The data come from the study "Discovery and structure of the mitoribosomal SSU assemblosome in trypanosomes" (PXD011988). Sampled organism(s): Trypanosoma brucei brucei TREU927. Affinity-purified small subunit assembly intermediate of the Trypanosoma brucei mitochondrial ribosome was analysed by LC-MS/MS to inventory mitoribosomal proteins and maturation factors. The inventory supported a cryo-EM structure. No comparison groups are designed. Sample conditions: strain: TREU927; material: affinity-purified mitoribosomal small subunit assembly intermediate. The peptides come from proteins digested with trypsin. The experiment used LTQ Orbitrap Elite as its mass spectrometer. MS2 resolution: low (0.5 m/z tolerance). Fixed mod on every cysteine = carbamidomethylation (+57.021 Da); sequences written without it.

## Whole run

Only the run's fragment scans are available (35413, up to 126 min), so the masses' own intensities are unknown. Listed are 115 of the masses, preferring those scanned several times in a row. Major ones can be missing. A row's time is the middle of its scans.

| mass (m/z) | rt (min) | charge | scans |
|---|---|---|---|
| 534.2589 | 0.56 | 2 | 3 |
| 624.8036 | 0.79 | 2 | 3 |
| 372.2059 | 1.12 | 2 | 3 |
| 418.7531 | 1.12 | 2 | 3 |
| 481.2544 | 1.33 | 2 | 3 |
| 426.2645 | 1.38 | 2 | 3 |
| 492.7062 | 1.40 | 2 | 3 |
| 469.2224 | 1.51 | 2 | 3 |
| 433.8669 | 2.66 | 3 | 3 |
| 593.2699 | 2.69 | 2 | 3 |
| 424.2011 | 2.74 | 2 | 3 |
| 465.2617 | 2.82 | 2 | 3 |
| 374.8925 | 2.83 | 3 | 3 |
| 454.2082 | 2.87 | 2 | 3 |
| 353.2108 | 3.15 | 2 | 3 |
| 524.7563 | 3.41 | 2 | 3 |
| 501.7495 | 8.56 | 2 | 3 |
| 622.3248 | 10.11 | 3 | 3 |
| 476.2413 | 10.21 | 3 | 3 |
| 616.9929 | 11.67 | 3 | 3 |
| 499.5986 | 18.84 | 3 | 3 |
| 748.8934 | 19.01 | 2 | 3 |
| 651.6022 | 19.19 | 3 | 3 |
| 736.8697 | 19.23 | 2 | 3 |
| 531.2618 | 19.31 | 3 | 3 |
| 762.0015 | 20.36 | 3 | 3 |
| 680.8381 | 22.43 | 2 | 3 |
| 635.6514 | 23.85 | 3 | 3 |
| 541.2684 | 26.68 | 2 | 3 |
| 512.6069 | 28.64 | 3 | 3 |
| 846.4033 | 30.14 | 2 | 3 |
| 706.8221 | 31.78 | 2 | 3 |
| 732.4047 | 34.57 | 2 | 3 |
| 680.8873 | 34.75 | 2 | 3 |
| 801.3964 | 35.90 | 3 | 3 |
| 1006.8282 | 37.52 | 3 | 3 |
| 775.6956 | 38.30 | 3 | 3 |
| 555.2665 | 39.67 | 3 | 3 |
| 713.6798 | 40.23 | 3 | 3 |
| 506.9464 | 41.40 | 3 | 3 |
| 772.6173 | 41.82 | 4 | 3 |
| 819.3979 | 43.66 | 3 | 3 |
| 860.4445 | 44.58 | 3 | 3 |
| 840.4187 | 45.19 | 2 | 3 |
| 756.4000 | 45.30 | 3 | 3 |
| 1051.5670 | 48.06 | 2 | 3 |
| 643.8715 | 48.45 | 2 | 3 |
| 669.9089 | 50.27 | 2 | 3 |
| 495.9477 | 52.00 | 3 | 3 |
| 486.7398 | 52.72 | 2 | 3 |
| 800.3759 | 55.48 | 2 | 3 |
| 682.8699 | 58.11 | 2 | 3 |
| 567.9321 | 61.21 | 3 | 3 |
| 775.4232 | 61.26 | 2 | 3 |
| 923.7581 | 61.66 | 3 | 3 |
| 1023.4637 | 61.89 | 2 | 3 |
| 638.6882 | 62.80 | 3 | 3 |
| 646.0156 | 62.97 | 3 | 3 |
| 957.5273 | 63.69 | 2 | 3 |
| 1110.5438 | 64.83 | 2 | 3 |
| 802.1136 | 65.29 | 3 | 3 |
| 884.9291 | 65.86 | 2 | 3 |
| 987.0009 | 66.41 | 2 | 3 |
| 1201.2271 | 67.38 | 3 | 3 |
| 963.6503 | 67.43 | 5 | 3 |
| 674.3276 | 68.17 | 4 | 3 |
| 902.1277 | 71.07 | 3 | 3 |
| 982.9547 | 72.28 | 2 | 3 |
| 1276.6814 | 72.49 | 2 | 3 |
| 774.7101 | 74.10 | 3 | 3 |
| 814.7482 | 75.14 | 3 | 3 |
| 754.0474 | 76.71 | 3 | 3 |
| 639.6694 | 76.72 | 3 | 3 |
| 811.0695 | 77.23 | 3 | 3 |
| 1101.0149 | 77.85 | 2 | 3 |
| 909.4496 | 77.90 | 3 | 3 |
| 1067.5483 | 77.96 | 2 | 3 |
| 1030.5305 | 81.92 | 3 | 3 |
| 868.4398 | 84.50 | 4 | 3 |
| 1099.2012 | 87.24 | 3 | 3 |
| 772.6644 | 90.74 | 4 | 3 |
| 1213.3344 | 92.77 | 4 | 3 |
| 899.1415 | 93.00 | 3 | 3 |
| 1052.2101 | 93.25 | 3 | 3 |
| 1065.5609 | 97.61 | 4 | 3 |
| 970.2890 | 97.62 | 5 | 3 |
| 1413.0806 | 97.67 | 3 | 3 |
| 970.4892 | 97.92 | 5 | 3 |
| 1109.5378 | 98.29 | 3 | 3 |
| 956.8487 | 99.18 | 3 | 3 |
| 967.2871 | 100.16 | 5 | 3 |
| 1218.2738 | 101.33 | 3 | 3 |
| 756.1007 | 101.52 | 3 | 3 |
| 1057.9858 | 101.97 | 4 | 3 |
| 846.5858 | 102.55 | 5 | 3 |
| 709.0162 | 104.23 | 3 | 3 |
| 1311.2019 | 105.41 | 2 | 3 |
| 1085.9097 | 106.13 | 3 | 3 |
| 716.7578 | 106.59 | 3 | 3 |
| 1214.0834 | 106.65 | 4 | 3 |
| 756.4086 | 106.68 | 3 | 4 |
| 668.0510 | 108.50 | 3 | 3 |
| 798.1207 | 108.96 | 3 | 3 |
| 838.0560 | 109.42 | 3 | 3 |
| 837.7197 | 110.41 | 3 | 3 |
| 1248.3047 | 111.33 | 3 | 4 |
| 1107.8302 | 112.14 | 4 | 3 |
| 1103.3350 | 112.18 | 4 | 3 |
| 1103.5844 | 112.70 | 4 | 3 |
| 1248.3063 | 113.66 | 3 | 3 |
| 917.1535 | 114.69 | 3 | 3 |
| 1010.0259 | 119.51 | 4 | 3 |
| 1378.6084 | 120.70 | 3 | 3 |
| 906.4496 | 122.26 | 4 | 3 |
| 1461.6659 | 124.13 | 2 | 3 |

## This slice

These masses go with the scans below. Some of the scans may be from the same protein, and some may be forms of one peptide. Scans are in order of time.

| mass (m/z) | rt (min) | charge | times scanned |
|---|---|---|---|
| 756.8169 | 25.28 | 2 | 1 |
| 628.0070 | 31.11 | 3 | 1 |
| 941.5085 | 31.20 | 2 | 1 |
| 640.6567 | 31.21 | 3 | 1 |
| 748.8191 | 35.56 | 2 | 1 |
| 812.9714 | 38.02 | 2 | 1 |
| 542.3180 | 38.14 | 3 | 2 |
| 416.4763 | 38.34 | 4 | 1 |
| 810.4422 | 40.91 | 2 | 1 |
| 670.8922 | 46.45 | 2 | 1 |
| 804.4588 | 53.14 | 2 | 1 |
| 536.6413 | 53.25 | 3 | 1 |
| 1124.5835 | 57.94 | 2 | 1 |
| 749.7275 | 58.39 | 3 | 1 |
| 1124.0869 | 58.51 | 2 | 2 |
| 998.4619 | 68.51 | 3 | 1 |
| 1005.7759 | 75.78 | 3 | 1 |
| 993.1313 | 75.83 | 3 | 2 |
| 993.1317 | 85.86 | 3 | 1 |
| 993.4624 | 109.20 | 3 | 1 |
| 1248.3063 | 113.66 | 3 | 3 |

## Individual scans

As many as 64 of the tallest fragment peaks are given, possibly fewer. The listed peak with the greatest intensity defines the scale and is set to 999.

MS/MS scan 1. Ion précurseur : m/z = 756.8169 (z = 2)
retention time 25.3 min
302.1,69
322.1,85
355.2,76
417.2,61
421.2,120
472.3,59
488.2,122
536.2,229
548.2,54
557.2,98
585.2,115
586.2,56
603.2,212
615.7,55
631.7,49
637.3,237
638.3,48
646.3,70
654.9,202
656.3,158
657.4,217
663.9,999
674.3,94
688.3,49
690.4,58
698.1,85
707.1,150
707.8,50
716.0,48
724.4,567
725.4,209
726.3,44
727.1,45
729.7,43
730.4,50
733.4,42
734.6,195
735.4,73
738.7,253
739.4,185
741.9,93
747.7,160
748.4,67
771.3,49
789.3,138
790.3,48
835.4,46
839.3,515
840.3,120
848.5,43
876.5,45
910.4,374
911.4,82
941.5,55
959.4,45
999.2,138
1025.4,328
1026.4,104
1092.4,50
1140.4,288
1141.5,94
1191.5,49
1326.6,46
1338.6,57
Proposed sequence: VSWDDADSTDVM[Oxidation]R [99%]
Matched peaks:
663.9 → y11 2+
724.4 → y6
839.3 → y7
910.4 → y8
1025.4 → y9
1140.4 → y10
637.3 → y5
536.2 → y4
603.2 → b5
725.4 → y6 isotope
654.9 → y11-H2O 2+
747.7 → precursor-H2O 2+
656.3 → b6-H2O
789.3 → b7
488.2 → b4
840.3 → y7 isotope
421.2 → y3
585.2 → b5-H2O
1026.4 → y9 isotope
674.3 → b6
1141.5 → y10 isotope
322.1 → y2
911.4 → y8 isotope
355.2 → b3-H2O
646.3 → a6
1338.6 → b12
1092.4 → b10
771.3 → b7-H2O
1191.5 → b11
638.3 → y5 isotope
790.3 → b7 isotope
1326.6 → y11
959.4 → b9-H2O

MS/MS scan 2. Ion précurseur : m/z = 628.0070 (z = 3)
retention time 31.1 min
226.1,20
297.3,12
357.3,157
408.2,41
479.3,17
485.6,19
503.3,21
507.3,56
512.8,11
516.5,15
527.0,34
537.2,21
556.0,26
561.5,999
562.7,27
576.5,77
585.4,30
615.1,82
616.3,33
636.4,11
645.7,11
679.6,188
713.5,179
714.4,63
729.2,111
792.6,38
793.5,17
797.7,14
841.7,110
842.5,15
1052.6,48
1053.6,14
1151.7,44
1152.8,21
Proposed sequence: EAPQVERPYVPLGEVAK [99%]
Matched peaks:
561.5 → y15 3+
679.6 → y12 2+
713.5 → y7
357.3 → y7 2+
729.2 → y13 2+
841.7 → y15 2+
615.1 → y11 2+
576.5 → b10-H2O 2+
714.4 → y7 isotope
507.3 → b5-H2O
1052.6 → b9-H2O
1151.7 → b10-H2O
408.2 → b4-H2O
527.0 → b9-H2O 2+
585.4 → b10 2+
537.2 → y10 2+
1152.8 → b10-H2O isotope
503.3 → y5

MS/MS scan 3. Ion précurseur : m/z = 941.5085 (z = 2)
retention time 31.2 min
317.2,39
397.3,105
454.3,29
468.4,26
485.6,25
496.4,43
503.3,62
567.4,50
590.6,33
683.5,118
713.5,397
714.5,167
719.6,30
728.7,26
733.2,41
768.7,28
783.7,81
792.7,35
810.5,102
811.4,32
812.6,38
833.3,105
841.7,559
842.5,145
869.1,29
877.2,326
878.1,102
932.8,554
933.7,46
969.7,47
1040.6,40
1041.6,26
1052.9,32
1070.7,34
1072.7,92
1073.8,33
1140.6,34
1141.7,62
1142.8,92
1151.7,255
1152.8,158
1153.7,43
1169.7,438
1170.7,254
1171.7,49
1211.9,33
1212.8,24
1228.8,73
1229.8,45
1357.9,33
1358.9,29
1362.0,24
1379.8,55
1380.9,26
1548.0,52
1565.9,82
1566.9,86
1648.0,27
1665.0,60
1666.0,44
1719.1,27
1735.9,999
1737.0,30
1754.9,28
The same neutral mass as scan 2, in a different charge state and at about the same time. The peaks in common include scan 2's y5, y7 and y15 2+.
Proposed sequence: EAPQVERPYVPLGEVAK [99%]
Matched peaks:
1735.9 → b16
841.7 → y15 2+
932.8 → precursor-H2O 2+
1169.7 → b10
713.5 → y7
877.2 → y16 2+
1151.7 → b10-H2O
1170.7 → b10 isotope
714.5 → y7 isotope
1152.8 → b10-H2O isotope
810.5 → b7
1072.7 → y10
1566.9 → y14-H2O
1565.9 → b14
783.7 → b14 2+
1228.8 → y11
1141.7 → a10
503.3 → y5
1379.8 → b12
1229.8 → y11 isotope
317.2 → y3
812.6 → y8
1070.7 → b9
1357.9 → y12
1073.8 → y10 isotope
811.4 → b7 isotope
1737.0 → b16 isotope
454.3 → b8 2+
1358.9 → y12 isotope
1648.0 → b15-NH3
1380.9 → b12 isotope

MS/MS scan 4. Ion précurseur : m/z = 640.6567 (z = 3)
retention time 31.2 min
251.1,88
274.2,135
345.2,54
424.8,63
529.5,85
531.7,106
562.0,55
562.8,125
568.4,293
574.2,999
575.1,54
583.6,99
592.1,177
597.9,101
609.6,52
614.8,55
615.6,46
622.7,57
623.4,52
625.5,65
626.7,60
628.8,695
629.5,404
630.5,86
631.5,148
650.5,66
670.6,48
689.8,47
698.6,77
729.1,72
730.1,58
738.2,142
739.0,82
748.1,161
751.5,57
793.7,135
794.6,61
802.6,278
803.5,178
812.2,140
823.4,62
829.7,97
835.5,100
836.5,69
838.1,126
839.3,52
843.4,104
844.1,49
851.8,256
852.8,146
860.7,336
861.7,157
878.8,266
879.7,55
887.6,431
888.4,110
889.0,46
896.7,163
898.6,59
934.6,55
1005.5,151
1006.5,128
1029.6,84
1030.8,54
Relative to scan 2, this peptide measures about 37.95 Da heavier. Recurring here: scan 2's y11 2+. Moved by the same mass, divided by the ion's charge: scan 2's y12 2+ to 698.6, y13 2+ to 748.1, y15 2+ to 860.7, y15 3+ to 574.2.
Proposed sequence: EAPQVERPYVPLGEVAK plus a calcium ion in place of two protons (+37.947 Da), site not determined [90%]
Matched peaks:
574.2 → y15 3+
887.6 → b16 2+
860.7 → y15 2+
802.6 → b14 2+
748.1 → y13 2+
738.2 → b13 2+
812.2 → y14 2+
597.9 → y16 3+
698.6 → y12 2+
424.8 → b7 2+
614.8 → y11 2+

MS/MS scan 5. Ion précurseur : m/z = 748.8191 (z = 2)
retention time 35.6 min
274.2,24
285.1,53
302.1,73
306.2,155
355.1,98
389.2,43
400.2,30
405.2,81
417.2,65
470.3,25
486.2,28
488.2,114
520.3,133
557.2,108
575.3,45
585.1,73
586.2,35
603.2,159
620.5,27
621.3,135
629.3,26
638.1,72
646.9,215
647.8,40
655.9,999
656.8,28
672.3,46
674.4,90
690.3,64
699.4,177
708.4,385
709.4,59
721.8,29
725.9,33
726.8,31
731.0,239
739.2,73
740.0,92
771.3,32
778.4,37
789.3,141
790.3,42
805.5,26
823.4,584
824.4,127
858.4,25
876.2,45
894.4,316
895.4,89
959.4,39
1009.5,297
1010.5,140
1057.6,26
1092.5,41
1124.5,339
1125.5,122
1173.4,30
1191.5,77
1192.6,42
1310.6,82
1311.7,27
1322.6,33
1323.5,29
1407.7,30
Relative to scan 1, the neutral mass is about 16.00 Da lighter. Recurring here: scan 1's b4, b5, b6, b7, b10 and b11. Moved by the same mass: that scan's b12 to 1322.6, y2 to 306.2, y3 to 405.2, y4 to 520.3, y5 to 621.3.
Proposed sequence: VSWDDADSTDVMR [99%]
Matched peaks:
655.9 → y11 2+
823.4 → y7
708.4 → y6
1124.5 → y10
894.4 → y8
1009.5 → y9
646.9 → y11-H2O 2+
699.4 → y12 2+
603.2 → b5
306.2 → y2
789.3 → b7
1010.5 → y9 isotope
621.3 → y5
520.3 → y4
824.4 → y7 isotope
1125.5 → y10 isotope
488.2 → b4
355.1 → b3-H2O
740.0 → precursor-H2O 2+
674.4 → b6
895.4 → y8 isotope
1310.6 → y11
405.2 → y3
1191.5 → b11
709.4 → y6 isotope
575.3 → a5
1192.6 → b11 isotope
790.3 → b7 isotope
1092.5 → b10
959.4 → b9-H2O
1322.6 → b12
771.3 → b7-H2O
1173.4 → b11-H2O
1323.5 → b12 isotope
1311.7 → y11 isotope
805.5 → y7-H2O
470.3 → b4-H2O
858.4 → b8-H2O

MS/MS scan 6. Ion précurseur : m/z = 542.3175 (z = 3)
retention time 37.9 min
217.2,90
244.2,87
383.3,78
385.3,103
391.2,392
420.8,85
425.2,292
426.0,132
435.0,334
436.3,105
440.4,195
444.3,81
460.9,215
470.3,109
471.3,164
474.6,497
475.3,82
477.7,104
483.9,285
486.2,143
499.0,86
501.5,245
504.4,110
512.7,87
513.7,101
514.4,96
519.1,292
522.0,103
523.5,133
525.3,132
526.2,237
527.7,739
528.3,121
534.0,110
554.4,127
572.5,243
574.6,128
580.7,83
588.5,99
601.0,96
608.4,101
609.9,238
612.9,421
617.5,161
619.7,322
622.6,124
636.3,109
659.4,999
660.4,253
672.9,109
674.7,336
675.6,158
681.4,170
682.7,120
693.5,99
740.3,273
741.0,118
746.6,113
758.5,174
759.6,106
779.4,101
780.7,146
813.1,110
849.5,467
Proposed sequence: QRLPADVSVSAILQK [99%]
Matched peaks:
659.4 → y6
527.7 → b10 2+
849.5 → b8-H2O
391.2 → b7 2+
619.7 → b12 2+
483.9 → b9 2+
660.4 → y6 isotope
501.5 → y4
572.5 → y5
758.5 → y7
681.4 → b6
759.6 → y7 isotope

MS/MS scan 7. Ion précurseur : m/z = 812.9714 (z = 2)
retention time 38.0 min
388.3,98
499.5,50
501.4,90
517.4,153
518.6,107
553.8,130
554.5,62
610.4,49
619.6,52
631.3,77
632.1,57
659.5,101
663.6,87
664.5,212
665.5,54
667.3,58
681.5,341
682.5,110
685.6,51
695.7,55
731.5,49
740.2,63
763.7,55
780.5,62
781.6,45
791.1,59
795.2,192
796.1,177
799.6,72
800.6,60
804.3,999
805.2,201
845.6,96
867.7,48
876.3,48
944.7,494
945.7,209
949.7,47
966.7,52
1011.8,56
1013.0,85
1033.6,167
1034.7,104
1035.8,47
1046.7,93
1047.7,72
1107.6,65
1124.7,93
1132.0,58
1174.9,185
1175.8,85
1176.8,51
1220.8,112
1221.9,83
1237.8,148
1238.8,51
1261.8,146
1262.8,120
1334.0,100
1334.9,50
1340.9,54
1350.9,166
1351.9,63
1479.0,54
Same neutral mass as scan 6, in a different charge state and at about the same time. Shared peaks include scan 6's b6, y4 and y6.
Proposed sequence: QRLPADVSVSAILQK [99%]
Matched peaks:
804.3 → precursor-H2O 2+
944.7 → y9
681.5 → b6
664.5 → b6-NH3
945.7 → y9 isotope
1350.9 → b13
1237.8 → b12
1220.8 → b12-NH3
682.5 → b6 isotope
659.5 → y6
388.3 → y3
845.6 → y8
1124.7 → b11
501.4 → y4
663.6 → b6-H2O
1221.9 → b12-NH3 isotope
1107.6 → b11-NH3
1351.9 → b13 isotope
780.5 → b7
554.5 → y5-H2O
665.5 → b6-NH3 isotope
1340.9 → y13
966.7 → b9
1238.8 → b12 isotope
949.7 → b9-NH3

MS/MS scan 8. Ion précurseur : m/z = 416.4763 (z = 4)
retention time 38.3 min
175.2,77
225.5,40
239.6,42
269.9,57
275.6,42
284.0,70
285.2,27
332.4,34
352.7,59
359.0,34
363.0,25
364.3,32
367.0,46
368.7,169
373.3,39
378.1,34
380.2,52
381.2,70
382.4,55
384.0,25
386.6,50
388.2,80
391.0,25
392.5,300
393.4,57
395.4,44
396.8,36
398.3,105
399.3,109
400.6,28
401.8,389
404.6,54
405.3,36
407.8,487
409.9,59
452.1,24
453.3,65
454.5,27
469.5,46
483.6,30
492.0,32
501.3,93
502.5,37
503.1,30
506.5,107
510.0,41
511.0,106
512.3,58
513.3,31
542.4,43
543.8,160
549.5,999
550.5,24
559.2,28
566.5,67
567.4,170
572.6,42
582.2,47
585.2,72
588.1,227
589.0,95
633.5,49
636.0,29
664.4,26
Proposed sequence: QRLPADVSVSAILQK + a calcium ion in place of two protons (+37.947 Da) (site open) [90%]
Matched peaks:
549.5 → y10 2+
398.3 → b3
501.3 → y4
388.2 → y3
502.5 → y4 isotope
285.2 → b2

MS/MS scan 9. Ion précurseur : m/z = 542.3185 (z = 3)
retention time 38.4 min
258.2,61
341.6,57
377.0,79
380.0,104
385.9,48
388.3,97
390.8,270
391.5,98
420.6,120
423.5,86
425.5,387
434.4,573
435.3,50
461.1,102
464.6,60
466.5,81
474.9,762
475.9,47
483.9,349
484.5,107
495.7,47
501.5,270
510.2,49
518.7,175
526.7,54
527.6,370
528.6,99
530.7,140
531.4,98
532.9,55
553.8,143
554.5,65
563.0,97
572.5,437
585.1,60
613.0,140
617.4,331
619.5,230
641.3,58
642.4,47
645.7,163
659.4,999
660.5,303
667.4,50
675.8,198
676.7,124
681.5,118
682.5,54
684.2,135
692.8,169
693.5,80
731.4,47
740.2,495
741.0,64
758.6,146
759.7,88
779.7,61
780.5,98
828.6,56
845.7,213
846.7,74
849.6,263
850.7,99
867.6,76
Same precursor as scan 6. Recurring here: that scan's b7 2+, b9 2+, b10 2+, b12 2+, y4, y5, y6 and y7.
Proposed sequence: QRLPADVSVSAILQK [99%]
Matched peaks:
659.4 → y6
474.9 → b9-H2O 2+
434.4 → b8 2+
740.2 → b14 2+
572.5 → y5
425.5 → b8-H2O 2+
527.6 → b10 2+
483.9 → b9 2+
660.5 → y6 isotope
390.8 → b7 2+
501.5 → y4
619.5 → b12 2+
845.7 → y8
675.8 → b13 2+
758.6 → y7
530.7 → y10 2+
681.5 → b6
380.0 → y7 2+
780.5 → b7
388.3 → y3
563.0 → b11 2+
759.7 → y7 isotope
423.5 → y8 2+
867.6 → b8
846.7 → y8 isotope
258.2 → y2-NH3
682.5 → b6 isotope

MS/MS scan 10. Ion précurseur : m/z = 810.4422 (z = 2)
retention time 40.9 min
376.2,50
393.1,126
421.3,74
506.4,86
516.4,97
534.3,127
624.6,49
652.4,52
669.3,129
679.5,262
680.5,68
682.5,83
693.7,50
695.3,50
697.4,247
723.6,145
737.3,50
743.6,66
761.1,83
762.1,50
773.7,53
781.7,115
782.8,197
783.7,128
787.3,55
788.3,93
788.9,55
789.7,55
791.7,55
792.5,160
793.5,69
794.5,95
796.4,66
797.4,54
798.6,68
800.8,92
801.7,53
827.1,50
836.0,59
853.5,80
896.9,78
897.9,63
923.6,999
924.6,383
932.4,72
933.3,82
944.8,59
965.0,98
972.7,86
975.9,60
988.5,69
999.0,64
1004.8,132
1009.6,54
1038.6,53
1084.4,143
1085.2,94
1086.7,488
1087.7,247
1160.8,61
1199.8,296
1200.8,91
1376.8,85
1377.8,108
Proposed sequence: YTGVLYPNQLVQPK [90%]
Matched peaks:
923.6 → y8
1086.7 → y9
924.6 → y8 isotope
1199.8 → y10
679.5 → b6-H2O
697.4 → b6
1087.7 → y9 isotope
534.3 → b5
516.4 → b5-H2O
794.5 → b7
1200.8 → y10 isotope
506.4 → a5
1376.8 → b12
421.3 → b4
680.5 → b6-H2O isotope

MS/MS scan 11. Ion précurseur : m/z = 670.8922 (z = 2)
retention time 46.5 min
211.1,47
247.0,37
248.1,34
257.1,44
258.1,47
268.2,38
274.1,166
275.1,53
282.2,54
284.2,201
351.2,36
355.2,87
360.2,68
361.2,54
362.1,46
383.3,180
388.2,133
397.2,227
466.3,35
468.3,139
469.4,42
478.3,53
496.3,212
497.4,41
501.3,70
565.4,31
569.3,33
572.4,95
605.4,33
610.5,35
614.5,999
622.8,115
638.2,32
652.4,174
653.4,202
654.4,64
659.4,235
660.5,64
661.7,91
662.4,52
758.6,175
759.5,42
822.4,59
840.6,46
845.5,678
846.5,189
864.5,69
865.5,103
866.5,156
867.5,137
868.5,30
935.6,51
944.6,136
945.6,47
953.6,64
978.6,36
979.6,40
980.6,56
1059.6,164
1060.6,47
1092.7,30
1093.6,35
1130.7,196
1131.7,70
Relative to scan 7, the neutral mass is about 284.16 Da lighter. The peaks in common include that scan's y3, y4, y6, y8 and y9. Shifted by that mass: scan 7's b6 to 397.2 (b4 here), b7 to 496.3 (b5 here), b11 to 840.6 (b9 here), b12 to 953.6 (b10 here).
Proposed sequence: LPADVSVSAILQK [99%]
Matched peaks:
614.5 → y12 2+
845.5 → y8
659.4 → y6
397.2 → b4
496.3 → b5
1130.7 → y11
846.5 → y8 isotope
758.6 → y7
1059.6 → y10
468.3 → a5
944.6 → y9
388.2 → y3
572.4 → y5
1131.7 → y11 isotope
501.3 → y4
953.6 → b10
660.5 → y6 isotope
822.4 → b9-H2O
282.2 → b3
478.3 → b5-H2O
935.6 → b10-H2O
211.1 → b2
945.6 → y9 isotope
1060.6 → y10 isotope
258.1 → y2-NH3
840.6 → b9
257.1 → y2-H2O
759.5 → y7 isotope
497.4 → b5 isotope

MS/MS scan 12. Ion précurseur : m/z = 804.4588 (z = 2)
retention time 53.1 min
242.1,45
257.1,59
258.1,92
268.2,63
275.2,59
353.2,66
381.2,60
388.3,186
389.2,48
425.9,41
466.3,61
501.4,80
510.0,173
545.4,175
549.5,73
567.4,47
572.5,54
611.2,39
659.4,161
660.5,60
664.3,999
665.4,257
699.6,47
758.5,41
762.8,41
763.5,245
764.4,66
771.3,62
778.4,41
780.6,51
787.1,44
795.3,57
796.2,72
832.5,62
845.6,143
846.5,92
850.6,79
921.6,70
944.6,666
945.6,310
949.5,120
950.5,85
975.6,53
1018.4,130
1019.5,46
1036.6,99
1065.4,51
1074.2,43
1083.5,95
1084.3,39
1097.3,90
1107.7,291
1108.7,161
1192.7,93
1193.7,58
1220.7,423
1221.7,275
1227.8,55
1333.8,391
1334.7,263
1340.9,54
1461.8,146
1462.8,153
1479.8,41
Relative to scan 7, the neutral mass is about 17.03 Da lighter. Recurring here: scan 7's y3, y4, y6, y8, y9 and y13. Shifted by that mass: scan 7's b6 to 664.3, b7 to 763.5, b9 to 949.5, b11 to 1107.7, b12 to 1220.7.
Proposed sequence: [Gln->pyro-Glu]-QRLPADVSVSAILQK [99%]
Matched peaks:
664.3 → b6
944.6 → y9
1220.7 → b12
1333.8 → b13
945.6 → y9 isotope
1107.7 → b11
1221.7 → b12 isotope
1334.7 → b13 isotope
665.4 → b6 isotope
763.5 → b7
388.3 → y3
545.4 → b11-H2O 2+
510.0 → b10-H2O 2+
1108.7 → b11 isotope
659.4 → y6
1462.8 → b14 isotope
1461.8 → b14
845.6 → y8
949.5 → b9
1036.6 → b10
1192.7 → a12
846.5 → y8 isotope
258.1 → y2-NH3
950.5 → b9 isotope
501.4 → y4
850.6 → b8
549.5 → b5
921.6 → a9
764.4 → b7 isotope
353.2 → a3
268.2 → b2
832.5 → b8-H2O
660.5 → y6 isotope
381.2 → b3
257.1 → y2-H2O
275.2 → y2
1227.8 → y12
1340.9 → y13
572.5 → y5
389.2 → y3 isotope
758.5 → y7
1479.8 → y14-NH3

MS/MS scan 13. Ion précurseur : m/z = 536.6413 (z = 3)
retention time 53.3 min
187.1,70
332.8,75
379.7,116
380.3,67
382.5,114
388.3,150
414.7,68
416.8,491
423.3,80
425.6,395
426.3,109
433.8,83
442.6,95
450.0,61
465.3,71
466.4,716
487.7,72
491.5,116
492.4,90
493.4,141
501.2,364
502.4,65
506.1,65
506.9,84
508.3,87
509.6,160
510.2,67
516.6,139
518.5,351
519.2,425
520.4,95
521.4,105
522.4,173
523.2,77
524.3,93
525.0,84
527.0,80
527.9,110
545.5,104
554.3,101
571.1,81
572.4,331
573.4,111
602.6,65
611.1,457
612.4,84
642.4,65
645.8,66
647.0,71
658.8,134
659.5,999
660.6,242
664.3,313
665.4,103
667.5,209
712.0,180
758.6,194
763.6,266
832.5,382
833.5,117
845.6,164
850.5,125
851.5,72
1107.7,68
Same neutral mass as scan 12, in a different charge state and at about the same time. The peaks in common include that scan's b8, b11, y3, y4, y5, y6, y7 and y8.
Proposed sequence: [Gln->pyro-Glu]-QRLPADVSVSAILQK [99%]
Matched peaks:
659.5 → y6
466.4 → b9-H2O 2+
416.8 → b8-H2O 2+
611.1 → b12 2+
519.2 → b10 2+
425.6 → b8 2+
832.5 → b8-H2O
501.2 → y4
572.4 → y5
664.3 → b6
763.6 → b7
660.6 → y6 isotope
667.5 → b13 2+
758.6 → y7
845.6 → y8
388.3 → y3
850.5 → b8
833.5 → b8-H2O isotope
379.7 → y7 2+
382.5 → b7 2+
573.4 → y5 isotope
521.4 → y10-H2O 2+ or a5
545.5 → b11-H2O 2+
665.4 → b6 isotope
554.3 → b11 2+
423.3 → y8 2+
332.8 → b6 2+
851.5 → b8 isotope
1107.7 → b11
642.4 → y6-NH3
502.4 → y4 isotope

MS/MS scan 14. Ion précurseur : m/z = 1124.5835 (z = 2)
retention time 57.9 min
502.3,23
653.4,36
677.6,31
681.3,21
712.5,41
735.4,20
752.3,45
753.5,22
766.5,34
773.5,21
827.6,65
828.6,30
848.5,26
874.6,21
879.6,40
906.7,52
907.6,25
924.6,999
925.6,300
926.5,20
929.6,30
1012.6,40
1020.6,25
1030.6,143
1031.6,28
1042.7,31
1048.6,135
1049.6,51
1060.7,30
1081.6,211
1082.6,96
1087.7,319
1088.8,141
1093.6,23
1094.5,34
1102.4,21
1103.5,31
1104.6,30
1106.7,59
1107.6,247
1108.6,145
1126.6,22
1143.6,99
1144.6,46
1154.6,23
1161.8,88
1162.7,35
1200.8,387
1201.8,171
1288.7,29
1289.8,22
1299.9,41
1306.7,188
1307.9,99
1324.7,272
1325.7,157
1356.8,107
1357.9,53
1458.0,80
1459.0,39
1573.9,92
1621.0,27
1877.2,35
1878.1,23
Proposed sequence: LYTSYYTGVLYPN[Deamidated]QLVQPK [90%]
Matched peaks:
924.6 → y8
1200.8 → y10
1087.7 → y9
925.6 → y8 isotope
1324.7 → b11
1306.7 → b11-H2O
1201.8 → y10 isotope
1325.7 → b11 isotope
1030.6 → b9-H2O
1088.8 → y9 isotope
1048.6 → b9
1356.8 → y12
1143.6 → b10-H2O
1307.9 → b11-H2O isotope
1161.8 → b10
1458.0 → y13
827.6 → y7
1357.9 → y12 isotope
1049.6 → b9 isotope
1299.9 → y11
712.5 → y6
1459.0 → y13 isotope
1162.7 → b10 isotope
828.6 → y7 isotope
1621.0 → y14
1020.6 → a9
773.5 → b6-H2O
874.6 → b7-H2O

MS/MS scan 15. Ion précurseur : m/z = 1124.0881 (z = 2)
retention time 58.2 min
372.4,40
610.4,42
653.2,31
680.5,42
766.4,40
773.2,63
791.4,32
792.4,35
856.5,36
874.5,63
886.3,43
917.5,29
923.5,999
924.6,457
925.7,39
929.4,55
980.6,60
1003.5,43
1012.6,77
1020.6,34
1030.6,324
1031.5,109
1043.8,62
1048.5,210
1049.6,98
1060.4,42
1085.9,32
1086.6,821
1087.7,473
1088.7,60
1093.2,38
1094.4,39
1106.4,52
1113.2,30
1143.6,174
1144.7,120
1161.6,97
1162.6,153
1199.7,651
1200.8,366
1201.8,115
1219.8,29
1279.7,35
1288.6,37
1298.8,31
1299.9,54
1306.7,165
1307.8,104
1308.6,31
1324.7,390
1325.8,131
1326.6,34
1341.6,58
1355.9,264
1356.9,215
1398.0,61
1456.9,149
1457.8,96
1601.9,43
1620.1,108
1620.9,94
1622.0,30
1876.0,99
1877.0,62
Relative to scan 14, this peptide measures about 0.99 Da lighter. The peaks in common include that scan's b9, b10 and b11.
Proposed sequence: LYTSYYTGVLYPNQLVQPK [90%]
Matched peaks:
923.5 → y8
1086.6 → y9
1199.7 → y10
1087.7 → y9 isotope
924.6 → y8 isotope
1324.7 → b11
1200.8 → y10 isotope
1030.6 → b9-H2O
1355.9 → y12
1356.9 → y12 isotope
1048.5 → b9
1143.6 → b10-H2O
1306.7 → b11-H2O
1456.9 → y13
1325.8 → b11 isotope
1144.7 → b10-H2O isotope
1031.5 → b9-H2O isotope
1620.1 → y14
1307.8 → b11-H2O isotope
1876.0 → b16
1049.6 → b9 isotope
1161.6 → b10
1457.8 → y13 isotope
1620.9 → y14 isotope
874.5 → b7-H2O
1877.0 → b16 isotope
1601.9 → y14-H2O
610.4 → b5-H2O
372.4 → y3
1020.6 → a9
791.4 → b6
1298.8 → y11

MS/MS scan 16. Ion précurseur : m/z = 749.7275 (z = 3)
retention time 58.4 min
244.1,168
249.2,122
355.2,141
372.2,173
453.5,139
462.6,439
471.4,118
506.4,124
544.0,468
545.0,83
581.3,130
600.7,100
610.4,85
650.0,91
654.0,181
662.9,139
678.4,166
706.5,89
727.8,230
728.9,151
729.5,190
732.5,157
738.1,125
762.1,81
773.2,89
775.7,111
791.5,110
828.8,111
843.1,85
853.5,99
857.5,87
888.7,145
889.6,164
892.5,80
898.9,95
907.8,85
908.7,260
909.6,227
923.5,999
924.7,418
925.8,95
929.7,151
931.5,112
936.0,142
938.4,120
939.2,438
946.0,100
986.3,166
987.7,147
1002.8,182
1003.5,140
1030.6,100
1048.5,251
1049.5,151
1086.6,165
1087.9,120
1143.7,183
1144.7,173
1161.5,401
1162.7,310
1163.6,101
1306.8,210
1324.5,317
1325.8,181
Same neutral mass as scan 15, in a different charge state and at about the same time. The peaks in common include scan 15's b6, b9, b10, y3, y8 and y9.
Proposed sequence: LYTSYYTGVLYPNQLVQPK [99%]
Matched peaks:
923.5 → y8
544.0 → y9 2+
462.6 → y8 2+
924.7 → y8 isotope
1161.5 → b10
1162.7 → b10 isotope
1048.5 → b9
1002.8 → b17 2+
654.0 → b11-H2O 2+
372.2 → y3
244.1 → y2
986.3 → y17 2+
678.4 → y12 2+
1086.6 → y9
1049.5 → b9 isotope
355.2 → y3-NH3
662.9 → b11 2+
581.3 → b10 2+
249.2 → a2
938.4 → b16 2+
471.4 → y4
791.5 → b6
650.0 → y11 2+

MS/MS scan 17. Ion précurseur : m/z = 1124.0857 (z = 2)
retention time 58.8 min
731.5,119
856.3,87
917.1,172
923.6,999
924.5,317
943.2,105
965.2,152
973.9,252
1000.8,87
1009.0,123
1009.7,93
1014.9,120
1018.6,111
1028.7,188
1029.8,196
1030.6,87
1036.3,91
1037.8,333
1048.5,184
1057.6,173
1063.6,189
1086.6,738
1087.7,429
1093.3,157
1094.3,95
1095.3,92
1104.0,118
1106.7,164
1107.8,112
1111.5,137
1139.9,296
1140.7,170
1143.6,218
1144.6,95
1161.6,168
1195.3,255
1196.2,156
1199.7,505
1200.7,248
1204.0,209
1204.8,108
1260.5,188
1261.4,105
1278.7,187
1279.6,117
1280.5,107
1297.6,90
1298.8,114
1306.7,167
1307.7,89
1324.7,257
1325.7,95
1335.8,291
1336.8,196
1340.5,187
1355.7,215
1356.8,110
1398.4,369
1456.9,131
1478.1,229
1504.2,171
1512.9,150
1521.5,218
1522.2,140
Same neutral mass as scan 16, in a different charge state and at about the same time. Recurring here: scan 16's b9, b10, y8 and y9.
Proposed sequence: LYTSYYTGVLYPNQLVQPK [90%]
Matched peaks:
923.6 → y8
1086.6 → y9
1199.7 → y10
1087.7 → y9 isotope
924.5 → y8 isotope
1324.7 → b11
1200.7 → y10 isotope
1143.6 → b10-H2O
1355.7 → y12
1048.5 → b9
1161.6 → b10
1306.7 → b11-H2O
1456.9 → y13
1298.8 → y11
1356.8 → y12 isotope
1144.6 → b10-H2O isotope
1325.7 → b11 isotope
1307.7 → b11-H2O isotope

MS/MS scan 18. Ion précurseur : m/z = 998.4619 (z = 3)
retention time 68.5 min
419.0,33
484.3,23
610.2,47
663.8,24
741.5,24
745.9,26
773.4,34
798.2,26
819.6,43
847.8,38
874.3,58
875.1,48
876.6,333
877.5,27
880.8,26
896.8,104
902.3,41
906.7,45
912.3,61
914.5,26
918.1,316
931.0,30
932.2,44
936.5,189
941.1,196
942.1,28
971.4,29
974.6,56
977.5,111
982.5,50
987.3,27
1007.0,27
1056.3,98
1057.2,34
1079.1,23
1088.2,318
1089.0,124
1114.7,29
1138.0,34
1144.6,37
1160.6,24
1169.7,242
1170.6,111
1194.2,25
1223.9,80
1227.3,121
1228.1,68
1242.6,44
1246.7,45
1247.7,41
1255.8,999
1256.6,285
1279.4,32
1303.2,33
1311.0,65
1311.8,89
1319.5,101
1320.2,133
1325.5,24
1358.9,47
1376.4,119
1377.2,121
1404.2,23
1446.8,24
Proposed sequence: LELQGDYYMEGGM[Oxidation]FQEALEHYGVVAK [98%]
Matched peaks:
1255.8 → y22 2+
876.6 → y16 2+
1088.2 → y19 2+
918.1 → y24 3+
1169.7 → y20 2+
941.1 → y17 2+
1227.3 → y21 2+
1376.4 → y24 2+
1319.5 → y23 2+
982.5 → b8
1242.6 → b10
902.3 → y8
847.8 → y15 2+
773.4 → y7
745.9 → y13 2+
484.3 → b4

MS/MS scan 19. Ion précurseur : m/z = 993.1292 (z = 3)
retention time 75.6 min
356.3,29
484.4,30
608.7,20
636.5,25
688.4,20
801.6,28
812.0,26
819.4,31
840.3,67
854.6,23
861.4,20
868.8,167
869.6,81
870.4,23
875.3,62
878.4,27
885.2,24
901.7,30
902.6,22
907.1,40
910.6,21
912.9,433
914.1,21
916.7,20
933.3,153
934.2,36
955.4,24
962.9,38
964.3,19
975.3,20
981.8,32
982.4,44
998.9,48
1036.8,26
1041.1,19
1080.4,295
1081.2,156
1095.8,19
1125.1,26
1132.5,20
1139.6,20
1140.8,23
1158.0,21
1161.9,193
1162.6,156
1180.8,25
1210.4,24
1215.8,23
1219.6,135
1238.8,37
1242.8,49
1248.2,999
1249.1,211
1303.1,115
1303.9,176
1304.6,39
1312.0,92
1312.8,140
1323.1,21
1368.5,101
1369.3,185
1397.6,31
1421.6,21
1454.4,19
Against scan 18, the neutral mass is about 16.00 Da lighter. Shared peaks include scan 18's b4 and b8. Shifted by that mass, divided by the ion's charge: scan 18's y17 2+ to 933.3, y19 2+ to 1080.4, y20 2+ to 1161.9, y23 2+ to 1312.0, y24 2+ to 1368.5.
Proposed sequence: LELQGDYYMEGGMFQEALEHYGVVAK [90%]
Matched peaks:
912.9 → y24 3+
1080.4 → y19 2+
1161.9 → y20 2+
868.8 → y16 2+ or y23-H2O 3+
1162.6 → b20-H2O 2+
933.3 → y17 2+
1303.1 → y23-NH3 2+ or y23-H2O 2+
1368.5 → y24 2+
1312.0 → y23 2+
982.4 → b8
819.4 → b7
484.4 → b4
356.3 → b3
636.5 → y6
1215.8 → y11

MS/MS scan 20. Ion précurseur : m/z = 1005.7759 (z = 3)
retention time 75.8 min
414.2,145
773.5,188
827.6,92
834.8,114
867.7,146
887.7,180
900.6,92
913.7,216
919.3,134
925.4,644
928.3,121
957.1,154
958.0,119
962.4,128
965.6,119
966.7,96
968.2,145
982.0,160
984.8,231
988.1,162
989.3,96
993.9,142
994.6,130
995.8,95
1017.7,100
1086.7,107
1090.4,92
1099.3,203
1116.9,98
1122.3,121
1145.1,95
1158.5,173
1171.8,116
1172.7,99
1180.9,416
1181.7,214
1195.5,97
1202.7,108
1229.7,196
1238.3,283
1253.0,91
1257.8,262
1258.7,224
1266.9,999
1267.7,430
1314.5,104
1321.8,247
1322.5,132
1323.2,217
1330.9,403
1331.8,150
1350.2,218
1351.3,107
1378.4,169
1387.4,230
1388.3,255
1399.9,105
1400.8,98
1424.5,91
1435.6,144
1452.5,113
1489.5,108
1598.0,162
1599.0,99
Proposed sequence: LELQGDYYMEGGMFQEALEHYGVVAK and a calcium ion in place of two protons (+37.947 Da), position not fixed by the fragments [40%]
Matched peaks:
1266.9 → y22 2+
925.4 → y24 3+
1180.9 → y20 2+
1330.9 → y23 2+
1238.3 → y21 2+
1387.4 → y24 2+
1350.2 → b23 2+
1099.3 → y19 2+
773.5 → y7
887.7 → y23 3+
968.2 → y25 3+
1435.6 → b25 2+
1122.3 → b19 2+
965.6 → b16 2+ or b8-NH3
1086.7 → y10
1399.9 → b24 2+
1017.7 → y18 2+

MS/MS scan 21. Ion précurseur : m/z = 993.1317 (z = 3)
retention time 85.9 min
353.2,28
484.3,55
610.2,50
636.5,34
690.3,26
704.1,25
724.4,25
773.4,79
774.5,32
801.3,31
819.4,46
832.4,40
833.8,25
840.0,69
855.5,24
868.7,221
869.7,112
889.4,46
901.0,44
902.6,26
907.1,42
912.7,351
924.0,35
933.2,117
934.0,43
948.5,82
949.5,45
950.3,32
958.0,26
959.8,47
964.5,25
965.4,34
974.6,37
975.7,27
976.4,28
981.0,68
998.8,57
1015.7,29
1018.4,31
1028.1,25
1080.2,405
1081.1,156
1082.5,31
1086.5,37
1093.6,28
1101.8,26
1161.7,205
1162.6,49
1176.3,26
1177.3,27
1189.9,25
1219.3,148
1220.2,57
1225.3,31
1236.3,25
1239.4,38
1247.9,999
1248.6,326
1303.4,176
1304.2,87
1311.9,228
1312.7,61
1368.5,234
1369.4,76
Same precursor as scan 19, but 10 min later. Recurring here: scan 19's b7, y6, y17 2+, y19 2+, y20 2+, y23 2+, y24 2+ and y24 3+.
Proposed sequence: LELQGDYYMEGGMFQEALEHYGVVAK [99%]
Matched peaks:
1247.9 → y22 2+
1080.2 → y19 2+
912.7 → y24 3+
1368.5 → y24 2+
1311.9 → y23 2+
868.7 → y16 2+
1161.7 → y20 2+
1219.3 → y21 2+
933.2 → y17 2+
773.4 → y7
840.0 → y15 2+
484.3 → b4
819.4 → b7
1086.5 → y10
636.5 → y6
965.4 → b8-NH3
774.5 → y7 isotope
1015.7 → y9
902.6 → y8
964.5 → b8-H2O

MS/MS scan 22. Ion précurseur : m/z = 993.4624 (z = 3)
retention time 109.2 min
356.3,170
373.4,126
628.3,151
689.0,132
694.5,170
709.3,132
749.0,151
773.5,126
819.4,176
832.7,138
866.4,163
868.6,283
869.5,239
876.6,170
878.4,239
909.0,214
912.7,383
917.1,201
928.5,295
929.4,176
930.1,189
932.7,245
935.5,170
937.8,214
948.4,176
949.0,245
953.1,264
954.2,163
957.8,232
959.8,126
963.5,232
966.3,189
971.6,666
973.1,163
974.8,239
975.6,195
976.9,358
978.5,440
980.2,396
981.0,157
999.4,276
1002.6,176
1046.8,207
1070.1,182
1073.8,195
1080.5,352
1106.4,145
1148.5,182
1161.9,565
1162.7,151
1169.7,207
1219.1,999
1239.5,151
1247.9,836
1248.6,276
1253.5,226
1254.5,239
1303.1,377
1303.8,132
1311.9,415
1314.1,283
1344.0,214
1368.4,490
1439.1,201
Proposed sequence: not identified

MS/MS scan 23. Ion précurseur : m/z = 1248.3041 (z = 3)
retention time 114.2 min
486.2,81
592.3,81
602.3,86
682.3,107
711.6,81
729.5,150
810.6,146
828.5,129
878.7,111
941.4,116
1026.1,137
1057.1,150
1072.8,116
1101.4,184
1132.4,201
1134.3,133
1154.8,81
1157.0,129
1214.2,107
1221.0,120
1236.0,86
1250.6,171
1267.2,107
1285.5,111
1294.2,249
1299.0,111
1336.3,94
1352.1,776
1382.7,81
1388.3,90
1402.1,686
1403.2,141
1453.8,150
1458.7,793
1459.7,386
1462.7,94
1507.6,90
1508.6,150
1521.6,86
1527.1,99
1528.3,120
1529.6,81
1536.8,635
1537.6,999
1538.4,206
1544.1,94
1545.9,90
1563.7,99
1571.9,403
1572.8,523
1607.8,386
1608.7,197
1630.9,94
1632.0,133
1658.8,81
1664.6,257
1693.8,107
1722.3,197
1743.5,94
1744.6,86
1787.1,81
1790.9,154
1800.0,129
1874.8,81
Proposed sequence: no confident match

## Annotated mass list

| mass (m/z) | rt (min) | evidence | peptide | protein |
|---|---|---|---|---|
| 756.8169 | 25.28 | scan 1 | VSWDDADSTDVM[Oxidation]R | Tb06.4F7.470 |
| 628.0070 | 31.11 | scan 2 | EAPQVERPYVPLGEVAK | Tb06.4F7.470 |
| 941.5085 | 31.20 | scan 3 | EAPQVERPYVPLGEVAK | Tb06.4F7.470 |
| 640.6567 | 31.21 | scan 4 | EAPQVERPYVPLGEVAK with a calcium ion in place of two protons (+37.947 Da) (unlocalised) | Tb06.4F7.470 |
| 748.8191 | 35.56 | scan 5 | VSWDDADSTDVMR | Tb06.4F7.470 |
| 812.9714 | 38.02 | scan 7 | QRLPADVSVSAILQK | Tb06.4F7.470 |
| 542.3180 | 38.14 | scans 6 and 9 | QRLPADVSVSAILQK | Tb06.4F7.470 |
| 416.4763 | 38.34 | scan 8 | QRLPADVSVSAILQK with a calcium ion in place of two protons (+37.947 Da); the site is not settled | Tb06.4F7.470 |
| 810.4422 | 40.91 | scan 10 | YTGVLYPNQLVQPK | Tb06.4F7.470 |
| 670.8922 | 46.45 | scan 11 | LPADVSVSAILQK | Tb06.4F7.470 |
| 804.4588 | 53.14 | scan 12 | [Gln->pyro-Glu]-QRLPADVSVSAILQK | Tb06.4F7.470 |
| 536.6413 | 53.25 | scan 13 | [Gln->pyro-Glu]-QRLPADVSVSAILQK | Tb06.4F7.470 |
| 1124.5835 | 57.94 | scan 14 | LYTSYYTGVLYPN[Deamidated]QLVQPK | Tb06.4F7.470 |
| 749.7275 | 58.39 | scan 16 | LYTSYYTGVLYPNQLVQPK | Tb06.4F7.470 |
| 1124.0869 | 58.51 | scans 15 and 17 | LYTSYYTGVLYPNQLVQPK | Tb06.4F7.470 |
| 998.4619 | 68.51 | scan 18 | LELQGDYYMEGGM[Oxidation]FQEALEHYGVVAK | Tb06.4F7.470 |
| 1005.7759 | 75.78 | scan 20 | LELQGDYYMEGGMFQEALEHYGVVAK with a calcium ion in place of two protons (+37.947 Da) (unlocalised) (only a guess) | Tb06.4F7.470, if the peptide is right |
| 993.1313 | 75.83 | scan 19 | LELQGDYYMEGGMFQEALEHYGVVAK | Tb06.4F7.470 |
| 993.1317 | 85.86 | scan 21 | LELQGDYYMEGGMFQEALEHYGVVAK | Tb06.4F7.470 |
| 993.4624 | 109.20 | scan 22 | not assigned | - |
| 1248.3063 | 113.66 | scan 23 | not assigned | - |

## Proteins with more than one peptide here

- Scans 1, 2, 3, 4, 5, 6, 7, 8, 9, 10, 11, 12, 13, 14, 15, 16, 17, 18, 19 and 21: 7 peptides of Tetratricopeptide repeat (Tb06.4F7.470, Q585Z1). These scans cover residues 29-62, 91-103 and 112-154 of its 426 residues. Scan 20 may belong here too.